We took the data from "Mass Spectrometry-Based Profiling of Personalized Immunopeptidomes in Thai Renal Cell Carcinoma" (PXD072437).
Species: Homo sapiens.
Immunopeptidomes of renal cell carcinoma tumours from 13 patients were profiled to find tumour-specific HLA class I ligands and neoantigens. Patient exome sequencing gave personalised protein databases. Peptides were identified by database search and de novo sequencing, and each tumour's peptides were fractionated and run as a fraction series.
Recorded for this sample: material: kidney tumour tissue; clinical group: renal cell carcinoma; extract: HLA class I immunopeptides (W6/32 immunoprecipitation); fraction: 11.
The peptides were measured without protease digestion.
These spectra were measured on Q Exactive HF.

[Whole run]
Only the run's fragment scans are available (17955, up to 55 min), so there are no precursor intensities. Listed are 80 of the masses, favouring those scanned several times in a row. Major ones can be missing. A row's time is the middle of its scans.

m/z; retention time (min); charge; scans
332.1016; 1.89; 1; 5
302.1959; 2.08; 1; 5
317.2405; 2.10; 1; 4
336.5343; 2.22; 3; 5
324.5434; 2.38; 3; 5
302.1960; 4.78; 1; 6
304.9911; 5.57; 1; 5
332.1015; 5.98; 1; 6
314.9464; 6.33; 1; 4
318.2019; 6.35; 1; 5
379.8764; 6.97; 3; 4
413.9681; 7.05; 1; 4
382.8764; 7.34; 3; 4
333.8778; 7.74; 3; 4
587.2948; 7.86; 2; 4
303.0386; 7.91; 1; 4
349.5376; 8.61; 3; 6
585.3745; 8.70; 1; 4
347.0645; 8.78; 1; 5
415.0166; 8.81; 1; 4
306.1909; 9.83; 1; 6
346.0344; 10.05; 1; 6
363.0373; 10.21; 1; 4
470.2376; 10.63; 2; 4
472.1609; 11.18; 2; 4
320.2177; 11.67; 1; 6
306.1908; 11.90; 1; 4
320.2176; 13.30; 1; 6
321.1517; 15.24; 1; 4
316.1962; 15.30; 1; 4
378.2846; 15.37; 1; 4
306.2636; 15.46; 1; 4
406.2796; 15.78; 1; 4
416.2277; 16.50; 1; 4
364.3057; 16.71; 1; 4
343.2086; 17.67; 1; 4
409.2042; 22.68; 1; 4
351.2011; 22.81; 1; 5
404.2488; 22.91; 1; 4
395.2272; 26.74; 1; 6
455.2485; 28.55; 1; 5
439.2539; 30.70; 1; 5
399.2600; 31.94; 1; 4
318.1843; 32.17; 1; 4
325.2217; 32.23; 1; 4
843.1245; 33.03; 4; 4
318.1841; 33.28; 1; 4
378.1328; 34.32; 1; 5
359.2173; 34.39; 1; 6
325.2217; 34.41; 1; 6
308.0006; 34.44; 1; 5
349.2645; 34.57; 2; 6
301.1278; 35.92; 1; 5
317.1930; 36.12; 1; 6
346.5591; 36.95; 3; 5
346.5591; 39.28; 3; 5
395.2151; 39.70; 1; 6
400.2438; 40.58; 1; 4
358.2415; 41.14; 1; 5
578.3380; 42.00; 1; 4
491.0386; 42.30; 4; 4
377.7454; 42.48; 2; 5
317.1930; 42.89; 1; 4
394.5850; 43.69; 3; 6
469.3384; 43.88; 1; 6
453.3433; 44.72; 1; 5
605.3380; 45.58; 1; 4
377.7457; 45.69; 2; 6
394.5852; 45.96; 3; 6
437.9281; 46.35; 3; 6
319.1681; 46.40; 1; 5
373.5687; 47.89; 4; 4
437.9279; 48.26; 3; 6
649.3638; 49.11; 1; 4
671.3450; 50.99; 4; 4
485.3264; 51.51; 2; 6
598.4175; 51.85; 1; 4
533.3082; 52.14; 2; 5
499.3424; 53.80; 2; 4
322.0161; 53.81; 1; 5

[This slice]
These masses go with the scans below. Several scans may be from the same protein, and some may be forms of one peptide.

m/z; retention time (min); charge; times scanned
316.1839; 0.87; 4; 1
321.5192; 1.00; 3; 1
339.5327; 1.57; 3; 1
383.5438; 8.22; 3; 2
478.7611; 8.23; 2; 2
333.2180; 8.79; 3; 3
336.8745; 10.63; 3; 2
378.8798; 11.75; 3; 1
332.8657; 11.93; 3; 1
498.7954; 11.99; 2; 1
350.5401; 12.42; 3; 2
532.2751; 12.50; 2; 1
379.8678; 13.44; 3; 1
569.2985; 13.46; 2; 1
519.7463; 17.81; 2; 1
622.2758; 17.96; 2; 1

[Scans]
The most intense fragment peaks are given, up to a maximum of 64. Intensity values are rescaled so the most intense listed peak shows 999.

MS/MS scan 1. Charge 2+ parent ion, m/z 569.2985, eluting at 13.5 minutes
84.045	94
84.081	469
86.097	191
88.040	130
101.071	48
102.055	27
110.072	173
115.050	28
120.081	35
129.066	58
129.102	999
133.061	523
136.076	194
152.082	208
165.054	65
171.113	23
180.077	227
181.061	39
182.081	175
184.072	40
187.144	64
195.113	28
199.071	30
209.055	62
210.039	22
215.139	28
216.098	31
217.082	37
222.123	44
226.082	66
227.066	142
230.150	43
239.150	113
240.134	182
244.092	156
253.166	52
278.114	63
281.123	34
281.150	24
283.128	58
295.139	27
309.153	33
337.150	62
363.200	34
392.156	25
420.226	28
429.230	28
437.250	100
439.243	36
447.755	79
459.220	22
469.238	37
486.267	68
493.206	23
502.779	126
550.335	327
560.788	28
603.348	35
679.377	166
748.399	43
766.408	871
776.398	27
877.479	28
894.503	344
Suggested sequence: DQKSEIRVY
Conf.: 0.99
From: DNA damage-binding protein 2 (DDB2, Q92466)
Assignments: 84.045 E-H2O immonium, 84.081 K-NH3 immonium, 86.097 L/I immonium, 88.040 a1, 101.071 Q immonium, 102.055 E immonium, 136.076 Y immonium, 182.081 y1, 199.071 int SE-H2O, 216.098 a2, 217.082 int SE, 226.082 b2-H2O, 227.066 b2-NH3, 244.092 b2, 281.150 y2, 420.226 y3-NH3, 429.230 b7++, 437.250 y3, 439.243 y7-NH3++, 447.755 y7++, 459.220 b4, 486.267 int SEIR, 502.779 y8-H2O++, 550.335 y4, 560.788 parent-NH3++, 679.377 y5, 748.399 y6-H2O, 766.408 y6, 877.479 y7-NH3, 894.503 y7

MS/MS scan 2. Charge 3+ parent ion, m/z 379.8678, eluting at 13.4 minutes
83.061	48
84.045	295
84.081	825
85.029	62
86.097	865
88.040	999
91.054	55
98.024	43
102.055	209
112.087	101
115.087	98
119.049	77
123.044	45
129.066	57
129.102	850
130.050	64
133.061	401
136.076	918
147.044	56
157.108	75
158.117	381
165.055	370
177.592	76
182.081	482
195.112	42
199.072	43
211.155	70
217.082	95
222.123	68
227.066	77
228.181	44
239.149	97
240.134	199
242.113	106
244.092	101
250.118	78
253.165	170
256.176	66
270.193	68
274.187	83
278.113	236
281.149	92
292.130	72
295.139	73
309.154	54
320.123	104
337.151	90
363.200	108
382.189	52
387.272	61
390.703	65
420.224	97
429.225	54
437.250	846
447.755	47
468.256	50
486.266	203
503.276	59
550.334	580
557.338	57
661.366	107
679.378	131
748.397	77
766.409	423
The same neutral mass as scan 1, in a different charge state and at about the same time. Shared peaks include that scan's b7++, y1, y2, y3, y4, y5, y6 and y7++.
Suggested sequence: DQKSEIRVY
Conf.: 0.99
From: DNA damage-binding protein 2 (DDB2, Q92466)
Assignments: 84.045 E-H2O immonium, 84.081 K-NH3 immonium, 86.097 L/I immonium, 88.040 a1, 102.055 E immonium, 112.087 R-NH3 immonium, 136.076 Y immonium, 177.592 b3-H2O++, 182.081 y1, 199.072 int SE-H2O, 217.082 int SE, 227.066 b2-NH3, 228.181 int RV-CO, 244.092 b2, 256.176 int RV, 270.193 int IR, 281.149 y2, 420.224 y3-NH3, 429.225 b7++, 437.250 y3, 447.755 y7++, 486.266 int SEIR, 503.276 y8-NH3++, 550.334 y4, 661.366 y5-H2O, 679.378 y5, 748.397 y6-H2O, 766.409 y6

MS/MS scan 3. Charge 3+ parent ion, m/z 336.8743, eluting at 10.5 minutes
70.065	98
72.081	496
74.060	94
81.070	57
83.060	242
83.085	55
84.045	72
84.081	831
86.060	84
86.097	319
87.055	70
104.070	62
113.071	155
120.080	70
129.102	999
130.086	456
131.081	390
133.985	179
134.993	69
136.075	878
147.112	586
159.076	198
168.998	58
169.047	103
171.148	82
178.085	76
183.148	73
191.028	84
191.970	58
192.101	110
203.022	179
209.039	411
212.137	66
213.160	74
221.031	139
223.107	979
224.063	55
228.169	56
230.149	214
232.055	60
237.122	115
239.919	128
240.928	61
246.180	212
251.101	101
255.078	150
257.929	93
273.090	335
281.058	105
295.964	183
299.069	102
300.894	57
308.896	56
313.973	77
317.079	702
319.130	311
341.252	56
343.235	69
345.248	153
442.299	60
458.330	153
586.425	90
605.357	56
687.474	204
Suggested sequence: ASYTKIVVK
Conf.: 0.99
From: Vacuolar protein sorting-associated protein 53 homolog (VPS53, Q5VIR6)
Assignments: 72.081 V immonium, 74.060 y1++, 84.081 K-NH3 immonium, 86.097 L/I immonium, 129.102 y1-H2O, 130.086 y1-NH3, 131.081 a2, 136.075 Y immonium, 147.112 y1, 159.076 b2, 228.169 y2-H2O, 246.180 y2, 341.252 int KIV, 343.235 int TKI, 345.248 y3, 442.299 int TKIV, 458.330 y4, 586.425 y5, 687.474 y6

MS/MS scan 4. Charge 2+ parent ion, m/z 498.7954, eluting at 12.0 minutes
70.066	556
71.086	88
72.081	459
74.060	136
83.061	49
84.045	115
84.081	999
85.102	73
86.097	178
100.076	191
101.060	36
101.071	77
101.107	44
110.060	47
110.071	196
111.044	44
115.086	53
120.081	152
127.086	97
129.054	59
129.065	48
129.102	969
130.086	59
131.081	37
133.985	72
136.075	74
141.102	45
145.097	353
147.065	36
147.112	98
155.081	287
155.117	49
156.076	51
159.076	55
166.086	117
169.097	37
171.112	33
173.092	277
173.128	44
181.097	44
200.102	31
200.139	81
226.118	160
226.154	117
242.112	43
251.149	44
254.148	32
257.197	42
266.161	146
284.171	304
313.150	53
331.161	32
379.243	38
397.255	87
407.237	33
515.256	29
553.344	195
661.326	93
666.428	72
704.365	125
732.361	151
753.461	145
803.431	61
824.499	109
Suggested sequence: ATASLGVIHK
Conf.: 0.99
From: 26S proteasome non-ATPase regulatory subunit 1 (PSMD1, Q99460)
Assignments: 72.081 V immonium, 74.060 T immonium, 84.081 K-NH3 immonium, 86.097 L/I immonium, 101.107 K immonium, 110.071 H immonium, 129.102 y1-H2O, 130.086 y1-NH3, 145.097 a2, 147.112 y1, 155.081 b2-H2O, 173.092 b2, 226.118 b3-H2O, 266.161 y2-H2O, 284.171 y2, 313.150 b4-H2O, 331.161 b4, 379.243 y3-H2O, 397.255 y3, 407.237 int GVIH, 553.344 y5, 666.428 y6, 753.461 y7, 824.499 y8

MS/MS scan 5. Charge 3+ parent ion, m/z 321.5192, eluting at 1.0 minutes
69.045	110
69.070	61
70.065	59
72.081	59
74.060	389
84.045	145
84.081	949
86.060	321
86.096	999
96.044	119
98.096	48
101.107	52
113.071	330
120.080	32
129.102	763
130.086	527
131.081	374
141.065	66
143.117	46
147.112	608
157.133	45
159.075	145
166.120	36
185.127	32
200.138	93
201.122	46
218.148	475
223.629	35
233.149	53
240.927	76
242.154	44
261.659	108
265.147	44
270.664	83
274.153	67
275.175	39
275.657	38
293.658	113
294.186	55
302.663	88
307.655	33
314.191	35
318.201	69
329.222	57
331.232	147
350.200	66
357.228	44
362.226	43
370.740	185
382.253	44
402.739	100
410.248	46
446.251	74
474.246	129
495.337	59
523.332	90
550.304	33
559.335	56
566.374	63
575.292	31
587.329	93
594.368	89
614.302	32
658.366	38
Suggested sequence: GTM[Oxidation]RGIIAK
Conf.: 0.99
From: Very long-chain specific acyl-CoA dehydrogenase, mitochondrial (ACADVL, P49748)
Assignments: 74.060 y1++, 84.081 K-NH3 immonium, 86.096 L/I immonium, 101.107 K immonium, 129.102 y1-H2O, 130.086 y1-NH3, 131.081 a2, 141.065 b2-H2O, 147.112 y1, 157.133 int IA-CO, 159.075 b2, 166.120 y3++, 185.127 int IA, 200.138 y2-H2O, 201.122 y2-NH3, 218.148 y2, 307.655 b6-H2O++, 329.222 y6++, 331.232 y3, 370.740 y7-CH4SO++, 402.739 y7++, 474.246 int M[Oxidation]RGI, 614.302 b6-H2O

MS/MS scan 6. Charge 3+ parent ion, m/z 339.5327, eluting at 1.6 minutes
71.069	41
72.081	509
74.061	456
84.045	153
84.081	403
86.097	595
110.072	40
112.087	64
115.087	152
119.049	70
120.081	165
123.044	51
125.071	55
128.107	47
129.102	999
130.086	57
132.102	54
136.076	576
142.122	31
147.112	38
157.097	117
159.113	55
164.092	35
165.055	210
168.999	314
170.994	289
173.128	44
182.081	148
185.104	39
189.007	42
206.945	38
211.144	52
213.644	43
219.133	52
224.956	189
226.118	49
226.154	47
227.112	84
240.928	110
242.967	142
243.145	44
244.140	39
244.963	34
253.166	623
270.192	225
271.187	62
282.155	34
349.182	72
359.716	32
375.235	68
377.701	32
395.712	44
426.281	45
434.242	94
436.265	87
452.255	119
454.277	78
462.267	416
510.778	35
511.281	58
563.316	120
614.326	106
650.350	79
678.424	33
Suggested sequence: LRPSTSRSL
Conf.: 0.99
From: Vimentin (VIM, P08670)
Assignments: 74.061 T immonium, 86.097 L/I immonium, 112.087 R-NH3 immonium, 132.102 y1, 219.133 y2, 253.166 b2-NH3, 270.192 b2, 375.235 y3, 426.281 a4, 434.242 b8-H2O++, 436.265 b4-H2O, 452.255 y8++, 454.277 b4, 462.267 y4, 563.316 y5, 650.350 y6

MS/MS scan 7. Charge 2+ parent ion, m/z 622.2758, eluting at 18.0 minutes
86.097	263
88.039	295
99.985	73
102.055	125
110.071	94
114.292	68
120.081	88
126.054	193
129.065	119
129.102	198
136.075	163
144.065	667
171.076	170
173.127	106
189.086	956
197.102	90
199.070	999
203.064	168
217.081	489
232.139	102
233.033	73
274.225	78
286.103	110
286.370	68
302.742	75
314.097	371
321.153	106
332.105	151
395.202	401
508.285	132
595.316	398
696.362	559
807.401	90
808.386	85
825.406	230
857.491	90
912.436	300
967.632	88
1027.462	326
Suggested sequence: DTDSETSLGRY
Conf.: 0.99
From: Cubilin (CUBN, O60494)
Assignments: 86.097 L/I immonium, 88.039 a1, 102.055 E immonium, 136.075 Y immonium, 189.086 a2, 199.070 b2-H2O, 203.064 int DS, 217.081 b2, 314.097 b3-H2O, 321.153 y2-NH3, 332.105 b3, 395.202 y3, 508.285 y4, 595.316 y5, 696.362 y6, 807.401 y7-H2O, 825.406 y7, 912.436 y8, 1027.462 y9

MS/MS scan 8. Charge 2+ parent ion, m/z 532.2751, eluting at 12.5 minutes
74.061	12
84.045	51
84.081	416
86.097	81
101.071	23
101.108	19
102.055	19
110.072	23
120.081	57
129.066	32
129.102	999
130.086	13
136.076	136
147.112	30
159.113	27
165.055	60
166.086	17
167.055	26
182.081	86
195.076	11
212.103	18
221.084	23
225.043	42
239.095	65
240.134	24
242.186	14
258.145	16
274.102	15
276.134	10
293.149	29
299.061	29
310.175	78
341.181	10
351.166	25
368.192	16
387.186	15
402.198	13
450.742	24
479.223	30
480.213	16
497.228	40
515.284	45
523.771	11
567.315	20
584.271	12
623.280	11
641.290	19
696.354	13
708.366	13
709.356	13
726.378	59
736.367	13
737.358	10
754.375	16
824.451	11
Suggested sequence: [Gln->pyro-Glu]-QQKESGLKY
Conf.: 0.99
From: Zinc finger ZZ-type and EF-hand domain-containing protein 1 (ZZEF1, O43149)
Assignments: 84.045 a1, 84.081 K-NH3 immonium, 86.097 L/I immonium, 101.071 Q immonium, 101.108 K immonium, 102.055 E immonium, 136.076 Y immonium, 182.081 y1, 212.103 a2, 240.134 int SGL-H2O, 258.145 int SGL, 274.102 int ESG, 293.149 y2-NH3, 310.175 y2, 351.166 b3-NH3, 368.192 b3, 387.186 int ESGL, 402.198 int KESG, 479.223 b4-H2O, 480.213 b4-NH3, 497.228 b4, 567.315 y5, 584.271 b5, 623.280 b6-H2O, 641.290 b6, 696.354 y6, 726.378 a7, 736.367 b7-H2O, 754.375 b7, 824.451 y7

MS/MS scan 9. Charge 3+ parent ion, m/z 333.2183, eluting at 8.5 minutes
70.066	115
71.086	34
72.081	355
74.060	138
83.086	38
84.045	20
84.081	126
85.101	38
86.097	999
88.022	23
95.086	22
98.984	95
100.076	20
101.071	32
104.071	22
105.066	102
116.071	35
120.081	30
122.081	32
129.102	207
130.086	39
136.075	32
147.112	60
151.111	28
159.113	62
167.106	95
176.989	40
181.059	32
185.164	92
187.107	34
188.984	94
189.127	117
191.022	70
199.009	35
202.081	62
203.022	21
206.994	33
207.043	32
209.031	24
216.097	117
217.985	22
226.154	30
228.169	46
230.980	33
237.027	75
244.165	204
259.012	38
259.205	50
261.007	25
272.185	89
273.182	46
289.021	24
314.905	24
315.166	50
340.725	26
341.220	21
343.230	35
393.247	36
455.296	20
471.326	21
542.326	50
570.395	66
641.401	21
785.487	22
Suggested sequence: IVSQVKVPK
Conf.: 0.99
From: Ubiquitin-like modifier-activating enzyme 1 (UBA1, P22314)
Assignments: 70.066 P immonium, 72.081 V immonium, 74.060 y1++, 84.045 Q-NH3 immonium, 84.081 K-NH3 immonium, 86.097 L/I immonium, 101.071 Q immonium, 129.102 y1-H2O, 130.086 y1-NH3, 147.112 y1, 159.113 int VS-CO, 185.164 a2, 187.107 int VS, 216.097 int SQ, 226.154 y2-H2O, 228.169 int VK, 244.165 y2, 315.166 int VSQ, 341.220 y6-NH3++, 343.230 y3, 393.247 y7++, 455.296 int QVKV, 471.326 y4, 570.395 y5, 785.487 y7

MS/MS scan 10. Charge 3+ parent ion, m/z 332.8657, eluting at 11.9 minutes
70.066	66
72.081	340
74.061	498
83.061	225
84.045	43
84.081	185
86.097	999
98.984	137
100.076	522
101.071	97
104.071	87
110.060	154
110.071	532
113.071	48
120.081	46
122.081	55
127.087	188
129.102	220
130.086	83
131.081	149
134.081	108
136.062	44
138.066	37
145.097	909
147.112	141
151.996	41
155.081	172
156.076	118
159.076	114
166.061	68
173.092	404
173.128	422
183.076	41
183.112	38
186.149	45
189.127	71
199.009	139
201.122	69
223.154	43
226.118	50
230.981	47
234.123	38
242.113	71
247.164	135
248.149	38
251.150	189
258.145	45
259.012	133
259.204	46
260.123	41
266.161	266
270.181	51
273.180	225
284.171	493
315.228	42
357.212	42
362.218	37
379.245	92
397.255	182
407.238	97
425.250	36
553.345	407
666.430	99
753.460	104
Same neutral mass as scan 4, at another charge and at about the same time. Shared peaks include that scan's b2, y1, y2, y3, y5, y6 and y7.
Suggested sequence: ATASLGVIHK
Conf.: 0.99
From: 26S proteasome non-ATPase regulatory subunit 1 (PSMD1, Q99460)
Assignments: 72.081 V immonium, 74.061 y1++, 84.081 K-NH3 immonium, 86.097 L/I immonium, 110.071 H immonium, 129.102 y1-H2O, 130.086 y1-NH3, 131.081 int AS-CO, 145.097 a2, 147.112 y1, 155.081 b2-H2O, 159.076 int AS, 173.092 b2, 173.128 int SL-CO, 183.112 int SL-H2O, 201.122 int SL, 223.154 int IH-CO, 226.118 b3-H2O, 242.113 int TAS-H2O, 251.150 int IH, 258.145 int SLG, 260.123 int TAS, 266.161 y2-H2O, 270.181 int LGV, 284.171 y2, 357.212 int SLGV, 379.245 y3-H2O, 397.255 y3, 407.238 int GVIH, 553.345 y5, 666.430 y6, 753.460 y7

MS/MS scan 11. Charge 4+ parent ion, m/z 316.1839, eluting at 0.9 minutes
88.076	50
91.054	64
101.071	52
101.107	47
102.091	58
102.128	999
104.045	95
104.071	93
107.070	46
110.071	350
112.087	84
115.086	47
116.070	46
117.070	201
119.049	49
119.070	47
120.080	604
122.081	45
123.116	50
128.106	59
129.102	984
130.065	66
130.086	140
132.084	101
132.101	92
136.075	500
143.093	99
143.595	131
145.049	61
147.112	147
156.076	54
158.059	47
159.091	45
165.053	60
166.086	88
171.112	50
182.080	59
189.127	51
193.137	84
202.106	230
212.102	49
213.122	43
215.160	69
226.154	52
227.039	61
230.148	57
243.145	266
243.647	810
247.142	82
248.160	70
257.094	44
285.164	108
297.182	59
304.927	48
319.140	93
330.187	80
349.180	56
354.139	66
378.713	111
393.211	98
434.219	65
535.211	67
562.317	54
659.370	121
Suggested sequence: KTYIPPKGETK
Conf.: 0.99
From: High mobility group protein B1 (HMGB1, P09429) (or a close relative)
Assignments: 101.107 a1, 116.070 y2-NH3++, 129.102 y1-H2O, 130.086 y1-NH3, 136.075 Y immonium, 147.112 y1, 213.122 b2-NH3, 230.148 b2, 248.160 y2, 330.187 y6++, 378.713 y7++, 393.211 b3, 434.219 y4, 562.317 y5, 659.370 y6

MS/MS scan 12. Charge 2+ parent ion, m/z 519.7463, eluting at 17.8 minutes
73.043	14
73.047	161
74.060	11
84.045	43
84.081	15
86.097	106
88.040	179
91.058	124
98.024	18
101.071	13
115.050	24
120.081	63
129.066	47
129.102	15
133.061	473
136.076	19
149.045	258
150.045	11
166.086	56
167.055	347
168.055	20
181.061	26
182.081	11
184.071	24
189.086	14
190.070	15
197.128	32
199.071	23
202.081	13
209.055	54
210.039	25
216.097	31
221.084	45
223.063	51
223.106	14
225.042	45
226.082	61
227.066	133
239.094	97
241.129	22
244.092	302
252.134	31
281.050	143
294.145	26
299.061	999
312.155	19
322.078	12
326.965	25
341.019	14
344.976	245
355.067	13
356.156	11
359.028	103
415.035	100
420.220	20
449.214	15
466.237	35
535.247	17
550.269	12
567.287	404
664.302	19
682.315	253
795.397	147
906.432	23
Suggested sequence: DQIDTRSGF
Conf.: 0.99
From: Cubilin (CUBN, O60494)
Assignments: 74.060 T immonium, 84.045 Q-NH3 immonium, 86.097 L/I immonium, 88.040 a1, 101.071 Q immonium, 120.081 F immonium, 166.086 y1, 216.097 a2, 223.106 y2, 226.082 b2-H2O, 227.066 b2-NH3, 244.092 b2, 449.214 y4-NH3, 466.237 y4, 567.287 y5, 664.302 y6-H2O, 682.315 y6, 795.397 y7, 906.432 y8-NH3

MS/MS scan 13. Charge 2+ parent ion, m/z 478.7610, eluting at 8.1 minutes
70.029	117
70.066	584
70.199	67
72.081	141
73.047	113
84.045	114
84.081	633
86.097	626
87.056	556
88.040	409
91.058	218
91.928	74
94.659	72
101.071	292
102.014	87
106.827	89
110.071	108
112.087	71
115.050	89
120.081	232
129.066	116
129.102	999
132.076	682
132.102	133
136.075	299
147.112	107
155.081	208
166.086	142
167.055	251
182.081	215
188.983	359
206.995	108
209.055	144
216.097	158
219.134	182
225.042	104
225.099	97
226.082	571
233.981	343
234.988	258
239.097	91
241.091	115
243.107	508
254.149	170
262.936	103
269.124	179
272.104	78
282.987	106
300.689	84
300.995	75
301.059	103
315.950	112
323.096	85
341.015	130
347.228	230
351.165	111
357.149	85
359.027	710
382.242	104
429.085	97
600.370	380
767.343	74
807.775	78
Suggested sequence: NQNPGVKSL
Conf.: 0.99
From: Nuclear pore complex protein Nup214 (NUP214, P35658)
Assignments: 70.066 P immonium, 72.081 V immonium, 84.045 Q-NH3 immonium, 84.081 K-NH3 immonium, 86.097 L/I immonium, 87.056 a1, 101.071 Q immonium, 132.102 y1, 219.134 y2, 225.099 b2-H2O, 226.082 b2-NH3, 243.107 b2, 254.149 int PGV, 269.124 int NPG, 300.689 y6++, 347.228 y3, 357.149 b3, 382.242 int PGVK, 600.370 y6

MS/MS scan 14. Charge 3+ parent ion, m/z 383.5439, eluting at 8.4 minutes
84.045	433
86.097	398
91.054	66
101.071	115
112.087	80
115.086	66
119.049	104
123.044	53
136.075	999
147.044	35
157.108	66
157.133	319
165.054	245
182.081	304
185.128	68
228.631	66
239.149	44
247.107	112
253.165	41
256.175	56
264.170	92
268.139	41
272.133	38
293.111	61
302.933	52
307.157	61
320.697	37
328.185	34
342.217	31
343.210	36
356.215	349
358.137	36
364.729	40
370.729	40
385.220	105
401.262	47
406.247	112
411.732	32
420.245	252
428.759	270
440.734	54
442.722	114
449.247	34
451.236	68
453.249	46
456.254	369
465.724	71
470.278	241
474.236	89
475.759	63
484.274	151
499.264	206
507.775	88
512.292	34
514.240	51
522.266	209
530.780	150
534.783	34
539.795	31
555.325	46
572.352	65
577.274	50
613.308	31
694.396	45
Suggested sequence: ALRDVRQQY
Conf.: 0.99
From: Vimentin (VIM, P08670)
Assignments: 84.045 Q-NH3 immonium, 86.097 L/I immonium, 101.071 Q immonium, 112.087 R-NH3 immonium, 136.075 Y immonium, 157.133 a2, 182.081 y1, 185.128 b2, 228.631 b4++, 256.175 int VR, 272.133 int RD, 293.111 y2-NH3, 356.215 b6++, 385.220 int LRD, 411.732 b7-NH3++, 420.245 b7++, 456.254 b4, 474.236 y7-NH3++, 475.759 b8-NH3++, 484.274 b8++, 499.264 int DVRQ, 512.292 int VRQQ, 530.780 y8-NH3++, 555.325 b5, 577.274 y4-NH3, 694.396 b6-NH3

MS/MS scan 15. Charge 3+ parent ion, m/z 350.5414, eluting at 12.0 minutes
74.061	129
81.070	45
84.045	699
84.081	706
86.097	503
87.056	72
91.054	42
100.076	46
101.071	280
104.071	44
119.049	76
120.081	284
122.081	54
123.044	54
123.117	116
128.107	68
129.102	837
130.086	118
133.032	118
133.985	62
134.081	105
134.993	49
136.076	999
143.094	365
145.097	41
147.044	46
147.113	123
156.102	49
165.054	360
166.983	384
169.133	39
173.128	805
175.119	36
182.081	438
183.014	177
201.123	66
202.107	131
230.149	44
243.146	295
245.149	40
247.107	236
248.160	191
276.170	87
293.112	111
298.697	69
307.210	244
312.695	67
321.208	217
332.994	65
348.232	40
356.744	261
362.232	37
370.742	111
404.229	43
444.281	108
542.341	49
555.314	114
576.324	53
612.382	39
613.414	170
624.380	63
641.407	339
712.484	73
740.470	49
Suggested sequence: KTRVGVVQY
Conf.: 0.99
From: Collagen alpha-1(XII) chain (COL12A1, Q99715)
Assignments: 74.061 T immonium, 84.045 Q-NH3 immonium, 84.081 K-NH3 immonium, 101.071 Q immonium, 136.076 Y immonium, 182.081 y1, 230.149 b2, 293.112 y2-NH3, 312.695 b6-NH3++, 321.208 b6++, 362.232 b7-NH3++, 370.742 b7++, 542.341 b5, 613.414 a6, 624.380 b6-NH3, 641.407 b6, 712.484 a7, 740.470 b7

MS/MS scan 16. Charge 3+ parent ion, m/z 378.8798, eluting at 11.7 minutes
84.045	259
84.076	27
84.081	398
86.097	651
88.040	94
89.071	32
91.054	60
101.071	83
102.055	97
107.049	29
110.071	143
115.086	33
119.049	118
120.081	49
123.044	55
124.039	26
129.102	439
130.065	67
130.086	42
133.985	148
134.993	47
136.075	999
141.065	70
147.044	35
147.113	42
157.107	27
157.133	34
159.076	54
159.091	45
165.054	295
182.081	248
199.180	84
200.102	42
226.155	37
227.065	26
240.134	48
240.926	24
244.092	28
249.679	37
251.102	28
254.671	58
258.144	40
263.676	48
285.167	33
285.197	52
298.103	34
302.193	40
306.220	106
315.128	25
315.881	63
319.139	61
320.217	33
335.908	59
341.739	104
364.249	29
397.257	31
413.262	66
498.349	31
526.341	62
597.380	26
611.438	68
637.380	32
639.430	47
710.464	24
Suggested sequence: RQKLIAQDY
Conf.: 0.99
From: Golgi apparatus protein 1 (GLG1, Q92896)
Assignments: 84.045 Q-NH3 immonium, 84.081 K-NH3 immonium, 86.097 L/I immonium, 88.040 D immonium, 101.071 Q immonium, 136.075 Y immonium, 182.081 y1, 254.671 b4-H2O++, 263.676 b4++, 285.167 b2, 315.128 int AQD, 320.217 b5++, 413.262 b3, 498.349 a4, 526.341 b4, 611.438 a5, 639.430 b5, 710.464 b6

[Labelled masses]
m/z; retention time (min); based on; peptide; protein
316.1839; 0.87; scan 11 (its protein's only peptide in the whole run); KTYIPPKGETK; HMGB1 (or a close relative) (rests on one peptide)
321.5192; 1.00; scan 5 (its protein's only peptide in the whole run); GTM[Oxidation]RGIIAK; ACADVL (rests on one peptide)
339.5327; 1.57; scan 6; LRPSTSRSL; VIM
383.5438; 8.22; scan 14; ALRDVRQQY; VIM
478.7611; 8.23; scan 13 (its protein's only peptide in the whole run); NQNPGVKSL; NUP214 (rests on one peptide)
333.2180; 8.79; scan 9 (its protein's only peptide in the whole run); IVSQVKVPK; UBA1 (rests on one peptide)
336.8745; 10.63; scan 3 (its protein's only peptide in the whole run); ASYTKIVVK; VPS53 (rests on one peptide)
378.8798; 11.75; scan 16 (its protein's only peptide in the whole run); RQKLIAQDY; GLG1 (rests on one peptide)
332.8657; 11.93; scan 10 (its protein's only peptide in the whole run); ATASLGVIHK; PSMD1 (rests on one peptide)
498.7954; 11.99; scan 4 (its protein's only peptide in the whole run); ATASLGVIHK; PSMD1 (rests on one peptide)
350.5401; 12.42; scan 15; KTRVGVVQY; COL12A1
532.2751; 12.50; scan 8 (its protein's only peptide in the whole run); [Gln->pyro-Glu]-QQKESGLKY; ZZEF1 (rests on one peptide)
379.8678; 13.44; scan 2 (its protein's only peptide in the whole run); DQKSEIRVY; DDB2 (rests on one peptide)
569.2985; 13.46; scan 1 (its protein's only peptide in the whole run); DQKSEIRVY; DDB2 (rests on one peptide)
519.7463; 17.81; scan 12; DQIDTRSGF; CUBN
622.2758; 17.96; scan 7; DTDSETSLGRY; CUBN

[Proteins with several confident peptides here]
- Scans 6 and 14: 2 peptides of Vimentin (VIM, P08670). These scans cover residues 44-52 and 268-276 of its 466 residues.
- Scans 7 and 12: 2 peptides of Cubilin (CUBN, O60494). These scans cover residues 994-1004 and 1146-1154 of its 3623 residues.